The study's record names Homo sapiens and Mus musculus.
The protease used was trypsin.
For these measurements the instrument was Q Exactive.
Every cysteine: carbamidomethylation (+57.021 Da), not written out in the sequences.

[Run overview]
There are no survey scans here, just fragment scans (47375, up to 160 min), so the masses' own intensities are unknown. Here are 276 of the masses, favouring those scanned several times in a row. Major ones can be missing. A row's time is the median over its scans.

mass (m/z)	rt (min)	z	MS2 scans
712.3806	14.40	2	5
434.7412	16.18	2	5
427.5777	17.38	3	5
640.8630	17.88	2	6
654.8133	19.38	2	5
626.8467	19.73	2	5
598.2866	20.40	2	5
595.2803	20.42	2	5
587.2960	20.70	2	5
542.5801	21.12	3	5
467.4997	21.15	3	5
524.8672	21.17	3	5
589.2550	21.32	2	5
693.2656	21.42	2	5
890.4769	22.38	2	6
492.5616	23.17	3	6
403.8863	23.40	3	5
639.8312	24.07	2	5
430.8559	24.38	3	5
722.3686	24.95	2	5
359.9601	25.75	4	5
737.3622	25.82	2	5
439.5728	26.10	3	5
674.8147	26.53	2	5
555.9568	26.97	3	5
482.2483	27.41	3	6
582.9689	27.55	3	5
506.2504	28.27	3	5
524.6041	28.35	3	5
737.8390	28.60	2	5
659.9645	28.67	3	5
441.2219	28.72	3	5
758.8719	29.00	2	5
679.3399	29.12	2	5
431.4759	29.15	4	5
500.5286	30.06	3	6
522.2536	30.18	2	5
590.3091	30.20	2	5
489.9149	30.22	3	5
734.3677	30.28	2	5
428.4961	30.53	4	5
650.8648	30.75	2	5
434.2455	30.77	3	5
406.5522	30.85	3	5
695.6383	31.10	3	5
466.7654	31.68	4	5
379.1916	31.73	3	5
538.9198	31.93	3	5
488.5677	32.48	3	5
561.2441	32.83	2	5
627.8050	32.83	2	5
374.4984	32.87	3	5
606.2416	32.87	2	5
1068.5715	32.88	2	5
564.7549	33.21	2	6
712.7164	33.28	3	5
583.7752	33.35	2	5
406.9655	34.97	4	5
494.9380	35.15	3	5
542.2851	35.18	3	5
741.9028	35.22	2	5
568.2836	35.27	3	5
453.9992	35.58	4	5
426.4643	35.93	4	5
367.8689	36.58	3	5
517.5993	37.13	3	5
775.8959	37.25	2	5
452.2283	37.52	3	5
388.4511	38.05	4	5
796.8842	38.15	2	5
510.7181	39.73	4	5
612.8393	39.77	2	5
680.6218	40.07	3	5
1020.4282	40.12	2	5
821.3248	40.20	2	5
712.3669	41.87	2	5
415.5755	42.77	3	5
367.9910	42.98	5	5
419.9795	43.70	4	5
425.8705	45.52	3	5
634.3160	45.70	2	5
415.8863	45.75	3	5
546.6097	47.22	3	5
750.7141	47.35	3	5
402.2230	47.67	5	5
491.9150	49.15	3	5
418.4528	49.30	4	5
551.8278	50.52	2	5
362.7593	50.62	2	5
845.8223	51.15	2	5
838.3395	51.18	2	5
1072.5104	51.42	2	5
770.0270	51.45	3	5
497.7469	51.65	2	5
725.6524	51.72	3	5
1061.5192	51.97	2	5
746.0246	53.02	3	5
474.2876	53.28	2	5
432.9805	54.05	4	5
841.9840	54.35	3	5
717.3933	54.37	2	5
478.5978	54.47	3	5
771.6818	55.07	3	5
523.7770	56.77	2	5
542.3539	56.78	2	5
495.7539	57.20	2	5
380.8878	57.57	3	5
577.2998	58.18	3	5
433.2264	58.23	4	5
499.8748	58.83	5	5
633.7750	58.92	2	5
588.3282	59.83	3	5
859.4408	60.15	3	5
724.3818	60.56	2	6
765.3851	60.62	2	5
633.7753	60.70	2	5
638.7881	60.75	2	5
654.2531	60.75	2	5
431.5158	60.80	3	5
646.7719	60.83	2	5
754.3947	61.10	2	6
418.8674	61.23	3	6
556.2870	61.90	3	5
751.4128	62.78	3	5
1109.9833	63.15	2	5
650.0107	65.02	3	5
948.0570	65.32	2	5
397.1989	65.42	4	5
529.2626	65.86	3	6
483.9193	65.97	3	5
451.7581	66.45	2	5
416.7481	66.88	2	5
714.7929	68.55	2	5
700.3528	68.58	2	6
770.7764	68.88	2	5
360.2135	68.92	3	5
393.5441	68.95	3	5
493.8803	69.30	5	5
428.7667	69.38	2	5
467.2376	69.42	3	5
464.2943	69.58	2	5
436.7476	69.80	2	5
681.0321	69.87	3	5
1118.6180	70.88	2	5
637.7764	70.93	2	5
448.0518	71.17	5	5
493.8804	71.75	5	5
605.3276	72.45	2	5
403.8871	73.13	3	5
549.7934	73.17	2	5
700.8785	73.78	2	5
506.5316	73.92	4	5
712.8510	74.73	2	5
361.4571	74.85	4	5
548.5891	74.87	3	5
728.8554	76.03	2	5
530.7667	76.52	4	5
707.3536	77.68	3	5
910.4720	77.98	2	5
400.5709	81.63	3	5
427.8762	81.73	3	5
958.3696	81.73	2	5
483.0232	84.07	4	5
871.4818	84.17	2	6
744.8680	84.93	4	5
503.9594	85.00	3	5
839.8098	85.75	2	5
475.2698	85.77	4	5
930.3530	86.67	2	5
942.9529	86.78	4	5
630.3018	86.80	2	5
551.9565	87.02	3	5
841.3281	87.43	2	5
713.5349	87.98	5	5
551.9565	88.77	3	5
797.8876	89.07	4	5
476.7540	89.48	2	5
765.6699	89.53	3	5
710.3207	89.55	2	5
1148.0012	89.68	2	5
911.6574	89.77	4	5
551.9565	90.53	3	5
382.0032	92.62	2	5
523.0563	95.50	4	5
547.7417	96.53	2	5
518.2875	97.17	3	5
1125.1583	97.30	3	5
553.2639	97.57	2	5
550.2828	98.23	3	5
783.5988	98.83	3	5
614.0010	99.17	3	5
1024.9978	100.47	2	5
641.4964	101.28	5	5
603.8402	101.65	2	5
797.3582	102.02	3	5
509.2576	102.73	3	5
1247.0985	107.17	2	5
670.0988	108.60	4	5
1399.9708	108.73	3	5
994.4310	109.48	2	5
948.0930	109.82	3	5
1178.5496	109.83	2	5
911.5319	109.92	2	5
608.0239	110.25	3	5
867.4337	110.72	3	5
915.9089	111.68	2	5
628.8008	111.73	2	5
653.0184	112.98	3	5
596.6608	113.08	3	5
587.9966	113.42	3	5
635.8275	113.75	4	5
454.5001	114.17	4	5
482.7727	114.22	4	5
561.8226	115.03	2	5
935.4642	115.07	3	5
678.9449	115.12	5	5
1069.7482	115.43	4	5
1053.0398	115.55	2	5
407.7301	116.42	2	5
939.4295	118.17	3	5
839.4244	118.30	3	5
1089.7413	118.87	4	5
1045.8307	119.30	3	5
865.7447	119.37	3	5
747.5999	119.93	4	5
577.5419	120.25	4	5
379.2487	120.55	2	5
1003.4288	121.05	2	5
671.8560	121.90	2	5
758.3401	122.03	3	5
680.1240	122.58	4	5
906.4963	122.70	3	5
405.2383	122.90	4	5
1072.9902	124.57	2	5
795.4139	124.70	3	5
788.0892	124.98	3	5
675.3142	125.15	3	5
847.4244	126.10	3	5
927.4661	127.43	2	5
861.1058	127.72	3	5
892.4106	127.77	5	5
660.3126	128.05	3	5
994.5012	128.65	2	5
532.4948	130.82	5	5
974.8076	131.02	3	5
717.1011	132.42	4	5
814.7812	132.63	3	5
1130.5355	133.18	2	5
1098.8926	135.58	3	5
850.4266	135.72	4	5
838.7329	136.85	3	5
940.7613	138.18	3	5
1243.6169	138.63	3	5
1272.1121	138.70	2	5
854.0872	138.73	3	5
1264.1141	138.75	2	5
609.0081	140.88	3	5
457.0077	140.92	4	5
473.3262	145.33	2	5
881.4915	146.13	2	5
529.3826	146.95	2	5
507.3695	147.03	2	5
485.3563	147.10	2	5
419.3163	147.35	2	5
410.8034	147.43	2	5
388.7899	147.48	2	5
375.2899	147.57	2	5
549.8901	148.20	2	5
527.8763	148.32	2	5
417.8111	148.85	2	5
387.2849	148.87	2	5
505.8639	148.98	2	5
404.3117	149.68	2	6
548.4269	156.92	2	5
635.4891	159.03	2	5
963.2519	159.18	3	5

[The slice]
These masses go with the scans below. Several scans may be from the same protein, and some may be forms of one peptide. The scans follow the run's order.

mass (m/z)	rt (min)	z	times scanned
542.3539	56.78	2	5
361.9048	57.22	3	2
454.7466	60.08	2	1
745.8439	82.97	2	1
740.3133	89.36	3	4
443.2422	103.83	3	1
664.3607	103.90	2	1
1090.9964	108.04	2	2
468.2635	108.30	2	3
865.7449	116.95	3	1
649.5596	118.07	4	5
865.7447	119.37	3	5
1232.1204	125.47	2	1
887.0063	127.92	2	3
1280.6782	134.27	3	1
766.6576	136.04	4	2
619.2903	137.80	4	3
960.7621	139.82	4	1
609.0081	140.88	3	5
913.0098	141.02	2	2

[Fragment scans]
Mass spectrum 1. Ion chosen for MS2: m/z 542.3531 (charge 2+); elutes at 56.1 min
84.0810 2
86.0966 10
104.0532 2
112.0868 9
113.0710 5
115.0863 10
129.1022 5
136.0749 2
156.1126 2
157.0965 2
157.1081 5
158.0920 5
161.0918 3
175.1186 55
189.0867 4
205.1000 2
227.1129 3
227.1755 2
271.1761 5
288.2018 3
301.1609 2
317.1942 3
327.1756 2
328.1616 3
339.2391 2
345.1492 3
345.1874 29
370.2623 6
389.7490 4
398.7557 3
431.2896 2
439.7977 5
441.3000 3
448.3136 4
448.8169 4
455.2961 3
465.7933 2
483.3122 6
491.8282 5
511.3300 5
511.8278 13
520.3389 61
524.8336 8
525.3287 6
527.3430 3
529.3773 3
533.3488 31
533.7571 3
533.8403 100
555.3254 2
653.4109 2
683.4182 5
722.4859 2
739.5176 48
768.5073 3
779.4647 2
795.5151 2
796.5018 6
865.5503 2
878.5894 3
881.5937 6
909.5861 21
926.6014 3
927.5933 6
Peptide matches:
  TSRPLKILR: almost certain, 99%
Annotated peaks: 84.0810 imm K-17, 86.0966 imm L/I, 112.0868 imm R-17, 157.1081 y_1-18, 158.0920 y_1-17, 161.0918 a_2, 175.1186 y_1, 189.0867 b_2, 227.1755 internal-IL, 271.1761 y_2-17, 288.2018 y_2, 317.1942 a_3, 327.1756 b_3-18, 328.1616 b_3-17, 339.2391 internal-PLK, 345.1874 b_3, 370.2623 y_6^2, 389.7490 b_7-18^2, 398.7557 b_7^2, 439.7977 y_7-17^2, 448.3136 y_7^2, 448.8169 y_7^2 13C, 455.2961 b_8^2, 483.3122 y_8-17^2, 491.8282 y_8^2, 529.3773 y_4, 533.3488 p-18^2, 533.8403 p-17^2, 555.3254 b_5, 683.4182 b_6, 722.4859 y_6-17, 739.5176 y_6, 768.5073 a_7, 796.5018 b_7, 878.5894 y_7-17, 881.5937 a_8, 909.5861 b_8

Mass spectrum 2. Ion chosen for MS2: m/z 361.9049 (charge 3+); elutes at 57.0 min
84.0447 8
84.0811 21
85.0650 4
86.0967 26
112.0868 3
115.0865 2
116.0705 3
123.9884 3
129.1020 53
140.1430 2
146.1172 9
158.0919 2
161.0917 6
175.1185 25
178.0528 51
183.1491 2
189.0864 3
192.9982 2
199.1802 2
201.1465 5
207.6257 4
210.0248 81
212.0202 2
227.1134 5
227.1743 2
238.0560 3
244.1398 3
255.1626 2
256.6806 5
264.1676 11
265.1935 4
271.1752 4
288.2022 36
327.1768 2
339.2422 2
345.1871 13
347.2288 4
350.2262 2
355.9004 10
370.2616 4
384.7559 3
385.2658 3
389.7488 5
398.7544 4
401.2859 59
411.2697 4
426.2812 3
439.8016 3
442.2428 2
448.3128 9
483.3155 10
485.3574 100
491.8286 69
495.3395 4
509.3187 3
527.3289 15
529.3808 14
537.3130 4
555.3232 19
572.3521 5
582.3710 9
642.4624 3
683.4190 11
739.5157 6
The same neutral mass as scan 1, at another charge. Recurring here: that scan's b_7^2, y_1, y_2, y_4, y_6, y_6^2, y_7^2 and y_8^2.
Peptide matches:
  TSRPLKILR: almost certain, 99%
Annotated peaks: 84.0811 imm K-17, 86.0967 imm L/I, 112.0868 imm R-17, 158.0919 y_1-17, 161.0917 a_2, 175.1185 y_1, 189.0864 b_2, 199.1802 internal-IL-28, 201.1465 y_3^2, 227.1743 internal-IL, 244.1398 internal-SR, 256.6806 y_4-17^2, 265.1935 y_4^2, 271.1752 y_2-17, 288.2022 y_2, 327.1768 b_3-18, 345.1871 b_3, 355.9004 p-18^3, 370.2616 y_6^2, 389.7488 b_7-18^2, 398.7544 b_7^2, 401.2859 y_3, 439.8016 y_7-17^2, 442.2428 b_4, 448.3128 y_7^2, 483.3155 y_8-17^2, 491.8286 y_8^2, 495.3395 internal-RPLK, 527.3289 a_5, 529.3808 y_4, 537.3130 b_5-18, 555.3232 b_5, 642.4624 y_5, 683.4190 b_6, 739.5157 y_6

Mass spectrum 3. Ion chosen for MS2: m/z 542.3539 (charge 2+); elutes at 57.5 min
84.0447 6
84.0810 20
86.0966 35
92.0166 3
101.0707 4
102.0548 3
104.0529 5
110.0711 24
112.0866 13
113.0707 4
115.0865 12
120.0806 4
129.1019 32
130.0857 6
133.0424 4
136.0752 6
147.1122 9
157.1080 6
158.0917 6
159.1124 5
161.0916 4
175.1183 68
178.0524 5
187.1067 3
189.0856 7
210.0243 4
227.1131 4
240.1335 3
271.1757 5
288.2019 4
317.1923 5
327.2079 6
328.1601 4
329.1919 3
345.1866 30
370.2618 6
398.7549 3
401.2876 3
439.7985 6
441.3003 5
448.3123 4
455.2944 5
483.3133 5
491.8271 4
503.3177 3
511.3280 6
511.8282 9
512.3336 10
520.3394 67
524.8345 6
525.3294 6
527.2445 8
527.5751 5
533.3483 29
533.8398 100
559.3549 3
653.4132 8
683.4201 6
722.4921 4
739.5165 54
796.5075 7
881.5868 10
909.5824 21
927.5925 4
The same neutral mass as scan 2, in a different charge state and at about the same time. Recurring here: scan 2's b_7^2, y_1, y_2, y_3, y_6, y_6^2, y_7^2 and y_8^2.
Peptide matches:
  TSRPLKILR: almost certain, 99%
Annotated peaks: 84.0810 imm K-17, 86.0966 imm L/I, 112.0866 imm R-17, 157.1080 y_1-18, 158.0917 y_1-17, 161.0916 a_2, 175.1183 y_1, 189.0856 b_2, 271.1757 y_2-17, 288.2019 y_2, 317.1923 a_3, 328.1601 b_3-17, 345.1866 b_3, 370.2618 y_6^2, 398.7549 b_7^2, 401.2876 y_3, 439.7985 y_7-17^2, 448.3123 y_7^2, 455.2944 b_8^2, 483.3133 y_8-17^2, 491.8271 y_8^2, 533.3483 p-18^2, 533.8398 p-17^2, 683.4201 b_6, 722.4921 y_6-17, 739.5165 y_6, 796.5075 b_7, 881.5868 a_8, 909.5824 b_8

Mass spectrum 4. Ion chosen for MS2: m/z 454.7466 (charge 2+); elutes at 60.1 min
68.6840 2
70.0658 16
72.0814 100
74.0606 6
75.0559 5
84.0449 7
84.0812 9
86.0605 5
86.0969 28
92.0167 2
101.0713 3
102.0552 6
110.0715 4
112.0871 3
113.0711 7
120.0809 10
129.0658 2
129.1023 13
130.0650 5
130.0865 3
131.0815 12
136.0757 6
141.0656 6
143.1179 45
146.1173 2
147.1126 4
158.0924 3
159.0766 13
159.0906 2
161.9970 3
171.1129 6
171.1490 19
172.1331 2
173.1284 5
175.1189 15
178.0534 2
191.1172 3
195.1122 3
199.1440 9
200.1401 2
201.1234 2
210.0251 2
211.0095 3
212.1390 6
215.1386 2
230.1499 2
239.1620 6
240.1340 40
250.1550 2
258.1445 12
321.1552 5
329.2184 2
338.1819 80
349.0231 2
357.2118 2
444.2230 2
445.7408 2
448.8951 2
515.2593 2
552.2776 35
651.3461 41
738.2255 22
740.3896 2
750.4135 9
Peptide matches:
  GTVVVDYR: almost certain, 98%
Annotated peaks: 72.0814 imm V, 74.0606 imm T, 112.0871 imm R-17, 131.0815 a_2, 136.0757 imm Y, 141.0656 b_2-18, 158.0924 y_1-17, 159.0766 b_2, 171.1490 internal-VV-28, 173.1284 internal-TV-28, 175.1189 y_1, 199.1440 internal-VV, 201.1234 internal-TV, 230.1499 a_3, 240.1340 b_3-18, 258.1445 b_3, 321.1552 y_2-17, 329.2184 a_4, 338.1819 y_2, 357.2118 b_4, 445.7408 p-18^2, 552.2776 y_4, 651.3461 y_5, 750.4135 y_6

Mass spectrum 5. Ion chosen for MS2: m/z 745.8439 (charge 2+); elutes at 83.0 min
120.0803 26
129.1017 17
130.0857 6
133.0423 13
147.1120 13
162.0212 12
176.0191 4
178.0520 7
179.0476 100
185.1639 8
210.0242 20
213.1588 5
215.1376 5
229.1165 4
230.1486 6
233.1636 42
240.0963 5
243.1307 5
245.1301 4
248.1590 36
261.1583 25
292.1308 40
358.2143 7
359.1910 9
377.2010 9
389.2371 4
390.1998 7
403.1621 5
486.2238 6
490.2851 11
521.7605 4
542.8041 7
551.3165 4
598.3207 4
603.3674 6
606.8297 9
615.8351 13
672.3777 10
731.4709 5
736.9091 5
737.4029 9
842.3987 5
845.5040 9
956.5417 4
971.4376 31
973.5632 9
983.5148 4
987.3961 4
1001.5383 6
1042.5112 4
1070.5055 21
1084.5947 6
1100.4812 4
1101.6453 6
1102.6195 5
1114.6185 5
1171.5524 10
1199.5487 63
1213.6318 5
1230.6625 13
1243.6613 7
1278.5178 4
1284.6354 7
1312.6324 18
Peptide matches:
  VLNDRDEEVELC: almost certain, 99%
Annotated peaks: 133.0423 imm C(cam), 179.0476 y_1, 185.1639 a_2, 213.1588 b_2, 292.1308 y_2, 403.1621 y_3-18, 486.2238 b_8^2, 842.3987 b_7, 971.4376 b_8, 1042.5112 a_9, 1070.5055 b_9, 1171.5524 a_10, 1199.5487 b_10, 1278.5178 y_10, 1284.6354 a_11, 1312.6324 b_11

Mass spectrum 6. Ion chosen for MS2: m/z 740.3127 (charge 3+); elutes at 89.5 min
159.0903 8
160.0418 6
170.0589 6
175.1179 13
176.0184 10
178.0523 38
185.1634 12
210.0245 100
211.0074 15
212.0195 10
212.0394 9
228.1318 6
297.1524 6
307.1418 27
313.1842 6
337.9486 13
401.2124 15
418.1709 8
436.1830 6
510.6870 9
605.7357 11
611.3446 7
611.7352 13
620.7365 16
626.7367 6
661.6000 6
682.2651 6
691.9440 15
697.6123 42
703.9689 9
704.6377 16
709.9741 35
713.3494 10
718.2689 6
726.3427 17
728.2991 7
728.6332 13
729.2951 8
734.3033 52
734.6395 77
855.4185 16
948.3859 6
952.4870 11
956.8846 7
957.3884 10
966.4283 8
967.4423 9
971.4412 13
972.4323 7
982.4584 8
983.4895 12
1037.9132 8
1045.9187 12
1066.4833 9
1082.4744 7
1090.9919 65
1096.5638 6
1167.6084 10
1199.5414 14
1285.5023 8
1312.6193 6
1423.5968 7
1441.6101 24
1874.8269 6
Peptide matches: not identified

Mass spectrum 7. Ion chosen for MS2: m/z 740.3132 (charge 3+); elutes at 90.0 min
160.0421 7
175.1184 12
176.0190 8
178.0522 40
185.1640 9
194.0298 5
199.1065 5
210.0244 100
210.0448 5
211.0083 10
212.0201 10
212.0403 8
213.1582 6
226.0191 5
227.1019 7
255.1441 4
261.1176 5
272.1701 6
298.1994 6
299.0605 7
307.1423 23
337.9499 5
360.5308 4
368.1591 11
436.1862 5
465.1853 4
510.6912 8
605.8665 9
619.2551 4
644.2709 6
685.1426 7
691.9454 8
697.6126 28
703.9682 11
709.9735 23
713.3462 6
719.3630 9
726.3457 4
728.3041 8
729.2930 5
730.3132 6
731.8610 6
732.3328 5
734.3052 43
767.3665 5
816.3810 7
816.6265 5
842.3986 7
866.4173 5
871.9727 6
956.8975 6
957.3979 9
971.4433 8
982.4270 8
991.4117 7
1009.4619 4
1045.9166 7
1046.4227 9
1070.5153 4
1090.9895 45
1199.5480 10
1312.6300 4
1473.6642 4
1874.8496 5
Peptide matches:
  VLNDRDEEVELCSSVECK, carrying a calcium ion in place of two protons (+37.947 Da) at an undetermined site: about even, 40%
Annotated peaks: 185.1640 a_2, 213.1582 b_2, 307.1423 y_2, 510.6912 y_8^2, 713.3462 b_6, 734.3052 p-18^3, 842.3986 b_7, 956.8975 b_16^2, 957.3979 b_16^2 13C, 971.4433 b_8, 1070.5153 b_9, 1199.5480 b_10, 1312.6300 b_11

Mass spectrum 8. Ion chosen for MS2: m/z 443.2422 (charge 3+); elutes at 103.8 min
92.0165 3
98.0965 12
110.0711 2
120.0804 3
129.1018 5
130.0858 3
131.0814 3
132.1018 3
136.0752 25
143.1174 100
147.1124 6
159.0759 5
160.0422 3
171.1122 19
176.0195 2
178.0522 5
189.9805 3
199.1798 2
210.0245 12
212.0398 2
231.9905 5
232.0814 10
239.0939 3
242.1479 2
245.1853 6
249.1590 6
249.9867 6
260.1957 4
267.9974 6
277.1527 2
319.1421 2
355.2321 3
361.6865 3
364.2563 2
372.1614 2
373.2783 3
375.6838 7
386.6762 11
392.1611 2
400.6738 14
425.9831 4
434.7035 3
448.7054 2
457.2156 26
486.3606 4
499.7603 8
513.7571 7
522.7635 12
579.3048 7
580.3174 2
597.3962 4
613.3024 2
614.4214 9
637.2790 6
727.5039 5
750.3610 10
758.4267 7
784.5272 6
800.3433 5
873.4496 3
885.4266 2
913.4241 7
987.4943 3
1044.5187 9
Peptide matches:
  GIIGNDGRHYIL: almost certain, 99%
Annotated peaks: 110.0711 imm H, 132.1018 y_1, 136.0752 imm Y, 143.1174 a_2, 171.1122 b_2, 245.1853 y_2, 249.1590 internal-YI-28, 277.1527 internal-YI, 513.7571 y_9-18^2, 522.7635 y_9^2, 579.3048 y_10^2, 758.4267 y_6, 873.4496 y_7, 987.4943 y_8, 1044.5187 y_9

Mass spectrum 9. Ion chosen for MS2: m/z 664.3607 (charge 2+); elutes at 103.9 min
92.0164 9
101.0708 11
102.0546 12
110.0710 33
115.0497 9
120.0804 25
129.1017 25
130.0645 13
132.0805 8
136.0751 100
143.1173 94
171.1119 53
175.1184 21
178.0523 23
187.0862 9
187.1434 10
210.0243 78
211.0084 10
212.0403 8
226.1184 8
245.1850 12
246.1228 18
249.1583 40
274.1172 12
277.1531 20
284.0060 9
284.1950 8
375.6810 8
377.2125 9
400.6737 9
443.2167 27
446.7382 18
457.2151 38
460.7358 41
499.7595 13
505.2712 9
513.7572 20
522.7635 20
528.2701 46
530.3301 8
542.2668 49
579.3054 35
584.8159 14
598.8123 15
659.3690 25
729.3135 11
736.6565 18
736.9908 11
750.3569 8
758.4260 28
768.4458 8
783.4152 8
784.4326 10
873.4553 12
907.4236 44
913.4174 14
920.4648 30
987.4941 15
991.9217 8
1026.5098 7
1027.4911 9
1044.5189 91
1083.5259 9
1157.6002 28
Same neutral mass as scan 8, in a different charge state and at about the same time. Shared peaks include scan 8's b_2, y_2, y_6, y_7, y_8, y_9, y_9^2 and y_10^2.
Peptide matches:
  GIIGNDGRHYIL: almost certain, 99%
Annotated peaks: 110.0710 imm H, 136.0751 imm Y, 143.1173 a_2, 171.1119 b_2, 245.1850 y_2, 249.1583 internal-YI-28, 277.1531 internal-YI, 284.1950 b_3, 460.7358 b_9^2, 513.7572 y_9-18^2, 522.7635 y_9^2, 542.2668 b_10^2, 579.3054 y_10^2, 598.8123 b_11^2, 758.4260 y_6, 873.4553 y_7, 920.4648 b_9, 987.4941 y_8, 1026.5098 y_9-18, 1027.4911 y_9-17, 1044.5189 y_9, 1083.5259 b_10, 1157.6002 y_10

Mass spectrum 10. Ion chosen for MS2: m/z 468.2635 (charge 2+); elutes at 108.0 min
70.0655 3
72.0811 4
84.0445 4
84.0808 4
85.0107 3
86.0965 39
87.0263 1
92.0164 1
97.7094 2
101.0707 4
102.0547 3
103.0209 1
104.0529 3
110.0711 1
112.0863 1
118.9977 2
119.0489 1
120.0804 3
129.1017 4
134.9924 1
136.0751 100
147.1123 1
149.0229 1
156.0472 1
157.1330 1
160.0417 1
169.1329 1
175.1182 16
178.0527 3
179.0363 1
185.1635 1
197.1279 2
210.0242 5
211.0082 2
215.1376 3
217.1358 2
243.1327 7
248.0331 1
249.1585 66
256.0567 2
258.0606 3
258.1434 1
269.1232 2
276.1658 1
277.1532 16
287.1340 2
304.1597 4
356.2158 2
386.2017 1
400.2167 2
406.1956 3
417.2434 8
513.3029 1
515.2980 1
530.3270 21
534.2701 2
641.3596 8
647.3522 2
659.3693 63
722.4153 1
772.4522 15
Peptide matches:
  YLELLER: almost certain, 99%
Annotated peaks: 84.0445 imm E-18, 86.0965 imm L/I, 102.0547 imm E, 112.0863 imm R-17, 136.0751 imm Y, 175.1182 y_1, 215.1376 internal-LE-28, 243.1327 internal-LE, 249.1585 a_2, 277.1532 b_2, 287.1340 y_2-17, 304.1597 y_2, 356.2158 internal-LEL, 400.2167 y_3-17, 406.1956 b_3, 417.2434 y_3, 513.3029 y_4-17, 530.3270 y_4, 641.3596 y_5-18, 659.3693 y_5, 772.4522 y_6

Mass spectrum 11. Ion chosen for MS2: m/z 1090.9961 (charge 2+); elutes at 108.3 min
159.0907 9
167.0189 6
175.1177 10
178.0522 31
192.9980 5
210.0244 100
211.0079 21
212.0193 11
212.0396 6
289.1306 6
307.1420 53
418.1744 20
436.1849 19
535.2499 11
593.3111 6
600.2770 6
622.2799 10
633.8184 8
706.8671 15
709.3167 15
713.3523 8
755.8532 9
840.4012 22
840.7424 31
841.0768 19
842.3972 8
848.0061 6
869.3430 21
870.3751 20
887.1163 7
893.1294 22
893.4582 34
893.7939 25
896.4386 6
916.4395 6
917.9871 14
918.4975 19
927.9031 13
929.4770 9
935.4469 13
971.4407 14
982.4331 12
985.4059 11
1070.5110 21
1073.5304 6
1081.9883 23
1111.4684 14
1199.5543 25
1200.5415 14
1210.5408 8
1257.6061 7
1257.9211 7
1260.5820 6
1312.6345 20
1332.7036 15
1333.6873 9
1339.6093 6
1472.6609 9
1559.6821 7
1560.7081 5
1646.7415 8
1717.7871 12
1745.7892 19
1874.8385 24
Relative to scan 5, the neutral mass is about 690.30 Da heavier. Recurring here: that scan's b_7, b_8, b_9, b_10 and b_11. Moved by the same mass: scan 5's y_1 to 869.3430 (y_7 here), y_2 to 982.4331 (y_8 here).
Peptide matches:
  VLNDRDEEVELCSSVECK: almost certain, 99%
Annotated peaks: 289.1306 y_2-18, 307.1420 y_2, 418.1744 y_3-18, 436.1849 y_3, 535.2499 y_4, 600.2770 b_10^2, 622.2799 y_5, 709.3167 y_6, 713.3523 b_6, 842.3972 b_7, 869.3430 y_7, 870.3751 y_14^2, 927.9031 y_15^2, 971.4407 b_8, 982.4331 y_8, 1070.5110 b_9, 1081.9883 p-18^2, 1111.4684 y_9, 1199.5543 b_10, 1210.5408 y_10, 1312.6345 b_11, 1339.6093 y_11, 1472.6609 b_12, 1559.6821 b_13, 1646.7415 b_14, 1745.7892 b_15, 1874.8385 b_16

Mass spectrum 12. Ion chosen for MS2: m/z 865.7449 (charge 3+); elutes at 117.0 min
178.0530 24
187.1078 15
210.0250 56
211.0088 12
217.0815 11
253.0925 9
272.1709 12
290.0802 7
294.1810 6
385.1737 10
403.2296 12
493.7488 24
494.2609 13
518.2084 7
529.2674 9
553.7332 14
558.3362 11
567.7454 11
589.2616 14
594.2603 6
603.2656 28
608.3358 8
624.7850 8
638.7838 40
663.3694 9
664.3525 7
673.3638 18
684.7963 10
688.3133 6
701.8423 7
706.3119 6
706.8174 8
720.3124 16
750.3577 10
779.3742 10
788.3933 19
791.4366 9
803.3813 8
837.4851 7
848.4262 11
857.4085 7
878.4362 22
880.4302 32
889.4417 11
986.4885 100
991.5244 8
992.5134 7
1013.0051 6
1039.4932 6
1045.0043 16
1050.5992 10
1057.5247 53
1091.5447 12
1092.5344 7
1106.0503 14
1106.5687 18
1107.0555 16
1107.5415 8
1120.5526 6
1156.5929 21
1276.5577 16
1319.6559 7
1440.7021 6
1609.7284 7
Peptide matches:
  DHYKDFGGDVAAYVAPTN(+0.98)DLNGVR: almost certain, 98%
Annotated peaks: 217.0815 internal-TN(+0.98), 253.0925 b_2, 385.1737 internal-APTN(+0.98), 493.7488 y_9^2, 518.2084 b_9^2, 529.2674 y_10^2, 558.3362 y_5, 567.7454 b_10^2, 594.2603 b_11-18^2, 603.2656 b_11^2, 638.7838 b_12^2, 673.3638 y_6, 720.3124 b_13^2, 788.3933 y_7, 889.4417 y_8, 986.4885 y_9, 1057.5247 y_10, 1156.5929 y_11, 1276.5577 b_12, 1319.6559 y_12, 1609.7284 b_15

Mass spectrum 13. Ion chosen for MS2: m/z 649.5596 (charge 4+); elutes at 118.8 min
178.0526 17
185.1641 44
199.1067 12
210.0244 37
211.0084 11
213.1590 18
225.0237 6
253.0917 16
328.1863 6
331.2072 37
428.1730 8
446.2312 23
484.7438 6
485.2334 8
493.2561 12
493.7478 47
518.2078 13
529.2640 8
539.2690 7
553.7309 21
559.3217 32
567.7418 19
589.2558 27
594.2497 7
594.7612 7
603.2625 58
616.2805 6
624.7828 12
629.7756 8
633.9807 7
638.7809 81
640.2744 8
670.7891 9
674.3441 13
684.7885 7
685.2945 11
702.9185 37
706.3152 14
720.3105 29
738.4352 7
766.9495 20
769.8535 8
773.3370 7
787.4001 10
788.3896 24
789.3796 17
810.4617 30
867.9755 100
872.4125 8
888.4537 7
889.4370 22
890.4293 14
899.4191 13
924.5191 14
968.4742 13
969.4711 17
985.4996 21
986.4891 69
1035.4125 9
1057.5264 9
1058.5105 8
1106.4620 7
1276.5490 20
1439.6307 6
The same neutral mass as scan 12, in a different charge state, but 2 min later. A modification may sit on another residue here, which would move the fragments between the two sites. Recurring here: that scan's b_12^2, b_13^2, y_7, y_8, y_9, y_9^2, y_10 and y_10^2.
Peptide matches:
  DHYKDFGGDVAAYVAPTNDLN(+0.98)GVR: almost certain, 99%
Annotated peaks: 199.1067 internal-PT, 253.0917 b_2, 331.2072 y_3, 428.1730 internal-PTND, 446.2312 y_4, 484.7438 y_9-18^2, 485.2334 y_9-17^2, 493.7478 y_9^2, 518.2078 b_9^2, 529.2640 y_10^2, 559.3217 y_5, 567.7418 b_10^2, 594.2497 b_11-18^2, 594.7612 b_11-17^2, 603.2625 b_11^2, 629.7756 b_12-18^2, 638.7809 b_12^2, 674.3441 y_6, 720.3105 b_13^2, 769.8535 b_14^2, 788.3896 y_7, 872.4125 y_8-17, 889.4370 y_8, 968.4742 y_9-18, 969.4711 y_9-17, 986.4891 y_9, 1035.4125 b_9, 1057.5264 y_10, 1276.5490 b_12, 1439.6307 b_13

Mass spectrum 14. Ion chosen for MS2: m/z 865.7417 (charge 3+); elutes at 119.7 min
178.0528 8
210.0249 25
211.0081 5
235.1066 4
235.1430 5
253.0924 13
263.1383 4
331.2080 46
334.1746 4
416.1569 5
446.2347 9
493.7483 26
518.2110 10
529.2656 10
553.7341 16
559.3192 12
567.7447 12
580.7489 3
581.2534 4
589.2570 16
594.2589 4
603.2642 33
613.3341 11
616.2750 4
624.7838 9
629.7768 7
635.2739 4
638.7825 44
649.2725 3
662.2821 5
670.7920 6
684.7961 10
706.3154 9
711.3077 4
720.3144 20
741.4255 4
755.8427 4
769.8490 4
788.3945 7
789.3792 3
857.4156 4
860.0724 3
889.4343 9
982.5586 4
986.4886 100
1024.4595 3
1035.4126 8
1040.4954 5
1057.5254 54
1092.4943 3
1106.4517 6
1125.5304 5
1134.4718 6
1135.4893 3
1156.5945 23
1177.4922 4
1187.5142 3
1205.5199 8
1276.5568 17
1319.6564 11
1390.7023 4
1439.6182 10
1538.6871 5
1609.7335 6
Same neutral mass as scan 13, in a different charge state. Recurring here: that scan's y_4, y_5, y_7, y_8, y_9, y_9^2, y_10 and y_10^2.
Peptide matches:
  DHYKDFGGDVAAYVAPTNDLN(+0.98)GVR: almost certain, 99%
Annotated peaks: 235.1066 internal-AY, 235.1430 internal-YV-28, 253.0924 b_2, 263.1383 internal-YV, 331.2080 y_3, 334.1746 internal-AYV, 416.1569 b_3, 446.2347 y_4, 493.7483 y_9^2, 518.2110 b_9^2, 529.2656 y_10^2, 559.3192 y_5, 567.7447 b_10^2, 594.2589 b_11-18^2, 603.2642 b_11^2, 629.7768 b_12-18^2, 638.7825 b_12^2, 711.3077 b_13-18^2, 720.3144 b_13^2, 769.8490 b_14^2, 788.3945 y_7, 860.0724 p-17^3, 889.4343 y_8, 986.4886 y_9, 1035.4126 b_9, 1040.4954 y_10-17, 1057.5254 y_10, 1156.5945 y_11, 1187.5142 b_11-18, 1205.5199 b_11, 1276.5568 b_12, 1319.6564 y_12, 1390.7023 y_13, 1439.6182 b_13, 1538.6871 b_14, 1609.7335 b_15

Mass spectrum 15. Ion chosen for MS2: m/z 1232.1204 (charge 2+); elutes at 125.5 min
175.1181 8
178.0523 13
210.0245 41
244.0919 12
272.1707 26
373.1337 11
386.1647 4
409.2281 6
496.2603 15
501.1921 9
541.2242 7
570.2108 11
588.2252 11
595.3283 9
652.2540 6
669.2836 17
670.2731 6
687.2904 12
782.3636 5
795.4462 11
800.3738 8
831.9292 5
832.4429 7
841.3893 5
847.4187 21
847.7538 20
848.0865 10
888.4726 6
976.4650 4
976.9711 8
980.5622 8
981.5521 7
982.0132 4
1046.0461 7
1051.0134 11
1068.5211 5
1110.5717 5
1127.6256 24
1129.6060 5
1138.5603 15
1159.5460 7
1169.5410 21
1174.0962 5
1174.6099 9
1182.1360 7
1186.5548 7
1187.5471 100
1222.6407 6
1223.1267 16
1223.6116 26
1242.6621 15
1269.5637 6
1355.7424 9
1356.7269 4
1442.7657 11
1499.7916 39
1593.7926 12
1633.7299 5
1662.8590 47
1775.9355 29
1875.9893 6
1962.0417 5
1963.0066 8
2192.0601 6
Peptide matches:
  DQEQSVIYGSIDFGKTVVSHPR isolated at M+1: almost certain, 99%
Annotated peaks: 175.1181 y_1, 244.0919 b_2, 272.1707 y_2, 373.1337 b_3, 386.1647 internal-QEQ, 409.2281 y_3, 496.2603 y_4, 501.1921 b_4, 570.2108 b_5-18, 588.2252 b_5, 595.3283 y_5, 669.2836 b_6-18, 687.2904 b_6, 782.3636 b_7-18, 795.4462 y_7, 800.3738 b_7, 831.9292 y_15^2, 888.4726 y_16^2, 980.5622 y_9, 1127.6256 y_10, 1174.0962 y_21^2, 1242.6621 y_11, 1355.7424 y_12, 1442.7657 y_13, 1499.7916 y_14, 1662.8590 y_15, 1775.9355 y_16, 1962.0417 y_18

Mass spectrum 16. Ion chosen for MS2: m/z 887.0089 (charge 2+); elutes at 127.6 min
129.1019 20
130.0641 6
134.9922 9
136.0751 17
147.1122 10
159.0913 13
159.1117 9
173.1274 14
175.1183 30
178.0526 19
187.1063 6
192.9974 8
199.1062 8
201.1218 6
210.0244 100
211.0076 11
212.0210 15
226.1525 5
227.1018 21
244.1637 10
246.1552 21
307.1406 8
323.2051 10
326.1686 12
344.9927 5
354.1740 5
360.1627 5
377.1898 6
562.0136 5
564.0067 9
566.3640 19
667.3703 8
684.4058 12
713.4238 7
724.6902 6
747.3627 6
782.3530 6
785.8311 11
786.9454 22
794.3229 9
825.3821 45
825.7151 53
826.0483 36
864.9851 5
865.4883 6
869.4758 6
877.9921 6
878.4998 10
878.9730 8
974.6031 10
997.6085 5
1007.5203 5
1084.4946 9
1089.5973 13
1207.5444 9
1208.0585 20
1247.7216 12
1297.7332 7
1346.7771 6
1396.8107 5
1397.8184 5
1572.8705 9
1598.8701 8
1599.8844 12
Peptide matches:
  GYRVTAQSIIPGILER: highly likely, 90%
Annotated peaks: 136.0751 imm Y, 175.1183 y_1, 360.1627 b_3-17, 377.1898 b_3, 667.3703 y_6-17, 684.4058 y_6, 877.9921 p-18^2, 878.4998 p-17^2, 997.6085 y_9, 1089.5973 b_10, 1297.7332 y_12, 1396.8107 y_13, 1397.8184 y_13 13C, 1598.8701 b_15, 1599.8844 b_15 13C

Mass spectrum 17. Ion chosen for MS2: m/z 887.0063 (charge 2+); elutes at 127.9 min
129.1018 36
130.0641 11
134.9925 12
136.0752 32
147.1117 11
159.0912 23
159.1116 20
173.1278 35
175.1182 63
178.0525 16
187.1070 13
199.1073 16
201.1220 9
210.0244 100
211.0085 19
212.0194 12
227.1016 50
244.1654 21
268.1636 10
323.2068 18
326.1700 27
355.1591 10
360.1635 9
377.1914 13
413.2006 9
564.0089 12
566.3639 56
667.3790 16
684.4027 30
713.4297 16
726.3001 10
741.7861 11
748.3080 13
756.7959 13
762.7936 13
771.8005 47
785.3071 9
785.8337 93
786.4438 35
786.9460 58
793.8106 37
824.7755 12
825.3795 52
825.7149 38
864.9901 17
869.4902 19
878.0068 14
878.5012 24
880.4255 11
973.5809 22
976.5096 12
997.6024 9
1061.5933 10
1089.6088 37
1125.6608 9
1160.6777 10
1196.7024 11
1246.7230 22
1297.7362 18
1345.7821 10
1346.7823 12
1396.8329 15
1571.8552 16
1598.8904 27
The same precursor as scan 16 and at about the same time. Shared peaks include scan 16's b_3, b_10, b_15, y_1, y_6, y_9, y_12 and y_13.
Peptide matches:
  GYRVTAQSIIPGILER: almost certain, 99%
Annotated peaks: 136.0752 imm Y, 175.1182 y_1, 268.1636 internal-IPG, 360.1635 b_3-17, 377.1914 b_3, 667.3790 y_6-17, 684.4027 y_6, 878.0068 p-18^2, 878.5012 p-17^2, 976.5096 b_9, 997.6024 y_9, 1089.6088 b_10, 1125.6608 y_10, 1196.7024 y_11, 1297.7362 y_12, 1396.8329 y_13, 1598.8904 b_15

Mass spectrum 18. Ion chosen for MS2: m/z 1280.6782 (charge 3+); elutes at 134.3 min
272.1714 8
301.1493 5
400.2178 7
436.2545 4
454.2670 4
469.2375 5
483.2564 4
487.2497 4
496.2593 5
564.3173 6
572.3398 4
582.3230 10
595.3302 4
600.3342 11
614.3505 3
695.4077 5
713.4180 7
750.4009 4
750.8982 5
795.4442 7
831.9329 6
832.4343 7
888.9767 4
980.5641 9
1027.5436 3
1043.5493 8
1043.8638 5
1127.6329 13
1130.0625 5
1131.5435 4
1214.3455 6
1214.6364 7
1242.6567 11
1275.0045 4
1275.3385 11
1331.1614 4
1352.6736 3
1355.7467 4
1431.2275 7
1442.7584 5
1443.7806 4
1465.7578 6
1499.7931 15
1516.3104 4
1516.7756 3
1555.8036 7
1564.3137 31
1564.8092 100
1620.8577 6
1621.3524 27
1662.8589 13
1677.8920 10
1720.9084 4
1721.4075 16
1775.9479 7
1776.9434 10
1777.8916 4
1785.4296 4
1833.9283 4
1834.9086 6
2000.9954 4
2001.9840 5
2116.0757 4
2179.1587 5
Peptide matches:
  VTAQSIIPGILERDQEQSVIYGSIDFGKTVVSHPR: highly likely, 90%
Annotated peaks: 272.1714 y_2, 301.1493 internal-TAQ, 400.2178 b_4, 469.2375 b_5-18, 487.2497 b_5, 496.2593 y_4, 564.3173 y_10^2, 572.3398 a_6, 582.3230 b_6-18, 595.3302 y_5, 600.3342 b_6, 695.4077 b_7-18, 713.4180 b_7, 750.4009 y_14^2, 750.8982 y_14^2 13C, 795.4442 y_7, 831.9329 y_15^2, 832.4343 y_15^2 13C, 1127.6329 y_10, 1242.6567 y_11, 1275.0045 p-17^3, 1275.3385 p-17^3 13C, 1355.7467 y_12, 1499.7931 y_14, 1555.8036 y_28-17^2, 1564.3137 y_28^2, 1564.8092 b_29-18^2, 1620.8577 y_29^2, 1662.8589 y_15, 1720.9084 y_31^2, 1721.4075 y_31^2 13C, 1775.9479 y_16, 1776.9434 y_16 13C

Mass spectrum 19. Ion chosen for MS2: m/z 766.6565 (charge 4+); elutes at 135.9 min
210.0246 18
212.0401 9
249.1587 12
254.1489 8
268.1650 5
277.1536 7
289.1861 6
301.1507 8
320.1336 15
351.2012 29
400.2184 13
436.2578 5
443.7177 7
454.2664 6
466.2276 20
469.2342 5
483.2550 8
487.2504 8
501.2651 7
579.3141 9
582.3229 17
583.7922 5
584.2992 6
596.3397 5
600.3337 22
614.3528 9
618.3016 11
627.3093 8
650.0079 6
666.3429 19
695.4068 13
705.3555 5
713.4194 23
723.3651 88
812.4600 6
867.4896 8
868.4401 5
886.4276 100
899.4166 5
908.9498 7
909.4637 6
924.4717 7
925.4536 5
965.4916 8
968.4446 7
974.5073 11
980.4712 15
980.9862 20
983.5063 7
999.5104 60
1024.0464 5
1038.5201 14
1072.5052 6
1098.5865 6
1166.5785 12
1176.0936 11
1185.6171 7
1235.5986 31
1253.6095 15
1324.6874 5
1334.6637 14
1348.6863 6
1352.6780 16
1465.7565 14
Relative to scan 18, this peptide measures about 776.42 Da lighter. The peaks in common include that scan's b_4, b_5, b_6 and b_7. Shifted by that mass, divided by the ion's charge: scan 18's y_14 to 723.3651 (y_7 here), y_15 to 886.4276 (y_8 here), y_15^2 to 443.7177 (y_8^2 here), y_16 to 999.5104 (y_9 here), y_28^2 to 1176.0936 (y_21^2 here).
Peptide matches:
  VTAQSIIPGILERDQEQSVIYGSIDFGK: almost certain, 99%
Annotated peaks: 249.1587 internal-IY-28, 254.1489 b_3-18, 268.1650 internal-IPG, 277.1536 internal-IY, 301.1507 internal-TAQ, 351.2012 y_3, 400.2184 b_4, 443.7177 y_8^2, 466.2276 y_4, 469.2342 b_5-18, 487.2504 b_5, 579.3141 y_5, 582.3229 b_6-18, 584.2992 y_11-18^2, 600.3337 b_6, 666.3429 y_6, 695.4068 b_7-18, 705.3555 y_7-18, 713.4194 b_7, 723.3651 y_7, 867.4896 b_9, 886.4276 y_8, 974.5073 b_18-18^2, 983.5063 b_18^2, 999.5104 y_9, 1024.0464 b_19-18^2, 1098.5865 y_10, 1176.0936 y_21^2, 1185.6171 y_11, 1348.6863 b_25-17^2

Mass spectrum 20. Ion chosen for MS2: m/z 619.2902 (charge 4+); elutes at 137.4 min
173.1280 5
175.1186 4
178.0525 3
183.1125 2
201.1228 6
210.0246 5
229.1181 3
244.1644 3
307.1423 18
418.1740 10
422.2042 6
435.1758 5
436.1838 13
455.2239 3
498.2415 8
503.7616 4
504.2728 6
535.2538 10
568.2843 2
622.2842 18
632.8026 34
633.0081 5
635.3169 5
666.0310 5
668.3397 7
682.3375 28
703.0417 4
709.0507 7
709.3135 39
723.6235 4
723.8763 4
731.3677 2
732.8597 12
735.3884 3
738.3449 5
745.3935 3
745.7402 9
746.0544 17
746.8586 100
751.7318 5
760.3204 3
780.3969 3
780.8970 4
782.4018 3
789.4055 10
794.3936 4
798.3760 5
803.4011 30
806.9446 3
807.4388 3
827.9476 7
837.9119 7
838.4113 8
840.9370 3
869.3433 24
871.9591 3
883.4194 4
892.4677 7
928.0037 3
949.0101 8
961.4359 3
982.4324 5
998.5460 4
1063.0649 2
Against scan 11, the neutral mass is about 293.15 Da heavier. Shared peaks include scan 11's y_2, y_3, y_4, y_5, y_6, y_7 and y_8. Moved by the same mass, divided by the ion's charge: scan 11's b_10^2 to 746.8586 (b_12^2 here).
Peptide matches:
  HRVLNDRDEEVELCSSVECK: almost certain, 99%
Annotated peaks: 201.1228 internal-EV-28, 229.1181 internal-EV, 307.1423 y_2, 418.1740 y_3-18, 422.2042 b_10^3, 435.1758 y_7^2, 436.1838 y_3, 455.2239 b_11^3, 498.2415 b_12^3, 503.7616 b_8^2, 535.2538 y_4, 568.2843 b_9^2, 622.2842 y_5, 632.8026 b_10^2, 682.3375 b_11^2, 709.3135 y_6, 735.3884 b_6, 738.3449 b_12-17^2, 746.8586 b_12^2, 794.3936 b_13-18^2, 803.4011 b_13^2, 869.3433 y_7, 883.4194 b_14^2, 961.4359 b_16-18^2, 982.4324 y_8

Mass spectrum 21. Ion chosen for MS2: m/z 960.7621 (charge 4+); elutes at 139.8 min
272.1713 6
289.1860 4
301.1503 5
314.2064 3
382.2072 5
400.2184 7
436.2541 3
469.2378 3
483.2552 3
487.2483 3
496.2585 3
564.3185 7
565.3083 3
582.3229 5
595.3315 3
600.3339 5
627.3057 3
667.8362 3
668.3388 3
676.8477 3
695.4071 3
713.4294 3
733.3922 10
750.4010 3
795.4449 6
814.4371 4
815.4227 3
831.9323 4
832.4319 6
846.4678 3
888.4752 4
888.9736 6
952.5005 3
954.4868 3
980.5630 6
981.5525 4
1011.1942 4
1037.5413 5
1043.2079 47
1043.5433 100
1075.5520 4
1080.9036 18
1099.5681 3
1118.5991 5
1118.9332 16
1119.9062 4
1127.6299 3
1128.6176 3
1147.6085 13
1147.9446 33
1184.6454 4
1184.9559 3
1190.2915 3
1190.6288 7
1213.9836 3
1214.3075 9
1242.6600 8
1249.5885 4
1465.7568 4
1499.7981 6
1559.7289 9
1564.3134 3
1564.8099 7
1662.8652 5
The same neutral mass as scan 18, in a different charge state, but 6 min later. The peaks in common include scan 18's y_10, y_10^2, y_11, y_14, y_14^2, y_15, y_15^2 and y_28^2.
Peptide matches:
  VTAQSIIPGILERDQEQSVIYGSIDFGKTVVSHPR: highly likely, 90%
Annotated peaks: 272.1713 y_2, 301.1503 internal-TAQ, 314.2064 internal-SII, 382.2072 b_4-18, 400.2184 b_4, 469.2378 b_5-18, 487.2483 b_5, 496.2585 y_4, 564.3185 y_10^2, 582.3229 b_6-18, 595.3315 y_5, 600.3339 b_6, 695.4071 b_7-18, 750.4010 y_14^2, 795.4449 y_7, 831.9323 y_15^2, 832.4319 y_15^2 13C, 888.4752 y_16^2, 888.9736 y_16^2 13C, 1043.2079 y_28^3, 1043.5433 y_28^3 13C, 1080.9036 y_29^3, 1118.5991 y_30^3, 1118.9332 y_30^3 13C, 1127.6299 y_10, 1147.6085 y_31^3, 1147.9446 y_31^3 13C, 1190.2915 b_33^3, 1190.6288 b_22-18^2, 1213.9836 y_33^3, 1214.3075 y_33^3 13C, 1242.6600 y_11, 1499.7981 y_14, 1564.3134 y_28^2, 1564.8099 b_29-18^2, 1662.8652 y_15

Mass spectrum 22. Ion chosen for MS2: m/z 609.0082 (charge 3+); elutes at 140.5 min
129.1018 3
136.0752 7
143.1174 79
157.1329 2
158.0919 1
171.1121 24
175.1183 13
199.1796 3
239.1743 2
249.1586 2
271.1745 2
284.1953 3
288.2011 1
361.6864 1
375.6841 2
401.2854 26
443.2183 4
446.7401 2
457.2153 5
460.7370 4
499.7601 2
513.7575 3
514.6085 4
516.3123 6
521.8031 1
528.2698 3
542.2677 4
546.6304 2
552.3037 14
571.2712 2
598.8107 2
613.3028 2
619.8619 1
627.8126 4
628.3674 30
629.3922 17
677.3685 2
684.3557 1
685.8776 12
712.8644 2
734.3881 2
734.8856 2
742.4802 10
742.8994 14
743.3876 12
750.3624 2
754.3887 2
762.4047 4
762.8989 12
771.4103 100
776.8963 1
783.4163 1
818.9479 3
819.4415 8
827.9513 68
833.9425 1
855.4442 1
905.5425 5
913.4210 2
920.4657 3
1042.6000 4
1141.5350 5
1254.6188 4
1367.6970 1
Against scan 9, this peptide measures about 497.30 Da heavier. Shared peaks include that scan's b_2, b_3, b_9, b_9^2, b_10^2 and b_11^2. Moved by the same mass, divided by the ion's charge: that scan's y_2 to 742.4802 (y_6 here), y_9^2 to 771.4103 (y_13^2 here), y_10^2 to 827.9513 (y_14^2 here).
Peptide matches:
  GIIGNDGRHYILDLLR: almost certain, 99%
Annotated peaks: 136.0752 imm Y, 143.1174 a_2, 158.0919 y_1-17, 171.1121 b_2, 175.1183 y_1, 271.1745 y_2-17, 284.1953 b_3, 288.2011 y_2, 401.2854 y_3, 460.7370 b_9^2, 514.6085 y_13^3, 516.3123 y_4, 521.8031 y_8^2, 542.2677 b_10^2, 552.3037 y_14^3, 598.8107 b_11^2, 628.3674 y_10^2, 629.3922 y_5, 677.3685 y_11-17^2, 685.8776 y_11^2, 712.8644 b_13^2, 734.3881 y_12-17^2, 734.8856 y_12-17^2 13C, 742.4802 y_6, 742.8994 y_12^2, 762.4047 y_13-18^2, 762.8989 y_13-17^2, 771.4103 y_13^2, 818.9479 y_14-18^2, 819.4415 y_14-17^2, 827.9513 y_14^2, 905.5425 y_7, 920.4657 b_9, 1042.6000 y_8

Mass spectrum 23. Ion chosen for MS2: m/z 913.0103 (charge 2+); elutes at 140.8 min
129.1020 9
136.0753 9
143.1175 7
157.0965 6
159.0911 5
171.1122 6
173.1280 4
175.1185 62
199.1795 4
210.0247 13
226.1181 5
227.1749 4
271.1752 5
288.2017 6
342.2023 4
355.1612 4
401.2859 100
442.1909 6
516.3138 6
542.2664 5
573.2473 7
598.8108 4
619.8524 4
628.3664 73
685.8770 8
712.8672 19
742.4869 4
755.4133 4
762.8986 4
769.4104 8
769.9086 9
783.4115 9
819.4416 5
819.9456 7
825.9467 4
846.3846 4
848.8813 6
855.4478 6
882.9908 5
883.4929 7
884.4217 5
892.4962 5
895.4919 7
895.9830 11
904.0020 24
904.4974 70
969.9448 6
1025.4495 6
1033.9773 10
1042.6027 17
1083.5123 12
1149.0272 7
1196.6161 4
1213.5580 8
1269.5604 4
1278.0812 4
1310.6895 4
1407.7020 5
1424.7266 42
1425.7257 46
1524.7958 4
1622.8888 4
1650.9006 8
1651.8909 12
The same neutral mass as scan 22, in a different charge state and at about the same time. The peaks in common include that scan's y_1, y_2, y_3, y_4, y_6, y_8, y_10^2 and y_11^2.
Peptide matches:
  GIIGNDGRHYILDLLR: almost certain, 99%
Annotated peaks: 136.0753 imm Y, 143.1175 a_2, 171.1122 b_2, 175.1185 y_1, 199.1795 internal-II-28, 227.1749 internal-II, 271.1752 y_2-17, 288.2017 y_2, 342.2023 internal-ILD, 401.2859 y_3, 516.3138 y_4, 542.2664 b_10^2, 598.8108 b_11^2, 619.8524 y_10-17^2, 628.3664 y_10^2, 685.8770 y_11^2, 712.8672 b_13^2, 742.4869 y_6, 755.4133 a_8, 762.8986 y_13-17^2, 769.4104 b_14^2, 769.9086 b_14^2 13C, 783.4115 b_8, 819.4416 y_14-17^2, 819.9456 y_14-17^2 13C, 825.9467 b_15^2, 904.0020 p-18^2, 904.4974 p-17^2, 1042.6027 y_8, 1196.6161 b_11, 1407.7020 b_13-17, 1424.7266 b_13, 1425.7257 b_13 13C, 1524.7958 y_13-17, 1622.8888 a_15, 1650.9006 b_15, 1651.8909 b_15 13C

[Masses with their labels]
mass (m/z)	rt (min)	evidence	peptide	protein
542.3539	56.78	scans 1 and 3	TSRPLKILR	Cluh
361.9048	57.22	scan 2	TSRPLKILR	Cluh
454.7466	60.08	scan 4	GTVVVDYR	Cluh
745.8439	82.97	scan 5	VLNDRDEEVELC	Cluh
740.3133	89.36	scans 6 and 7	VLNDRDEEVELCSSVECK with a calcium ion in place of two protons (+37.947 Da); the site is not settled (only a guess)	Cluh, if the peptide is right
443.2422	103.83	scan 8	GIIGNDGRHYIL	Cluh
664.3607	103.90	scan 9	GIIGNDGRHYIL	Cluh
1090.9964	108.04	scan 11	VLNDRDEEVELCSSVECK	Cluh
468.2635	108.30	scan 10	YLELLER	Cluh
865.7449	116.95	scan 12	DHYKDFGGDVAAYVAPTN(+0.98)DLNGVR	Cluh
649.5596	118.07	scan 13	DHYKDFGGDVAAYVAPTNDLN(+0.98)GVR	Cluh
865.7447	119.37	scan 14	DHYKDFGGDVAAYVAPTNDLN(+0.98)GVR	Cluh
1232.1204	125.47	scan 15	DQEQSVIYGSIDFGKTVVSHPR isolated at M+1	Cluh
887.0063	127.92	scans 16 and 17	GYRVTAQSIIPGILER	Cluh
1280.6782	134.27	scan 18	VTAQSIIPGILERDQEQSVIYGSIDFGKTVVSHPR	Cluh
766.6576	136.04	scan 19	VTAQSIIPGILERDQEQSVIYGSIDFGK	Cluh
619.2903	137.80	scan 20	HRVLNDRDEEVELCSSVECK	Cluh
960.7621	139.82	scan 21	VTAQSIIPGILERDQEQSVIYGSIDFGKTVVSHPR	Cluh
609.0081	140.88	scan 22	GIIGNDGRHYILDLLR	Cluh
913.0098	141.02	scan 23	GIIGNDGRHYILDLLR	Cluh

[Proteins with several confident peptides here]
- Scans 1, 2, 3, 4, 5, 8, 9, 10, 11, 12, 13, 14, 15, 16, 17, 18, 19, 20, 21, 22 and 23: 13 peptides of Clustered mitochondria protein homolog (Cluh, Q5SW19, Mus musculus). These scans cover residues 434-457 and 471-568 of its 1315 residues. Scan 7 may belong here too.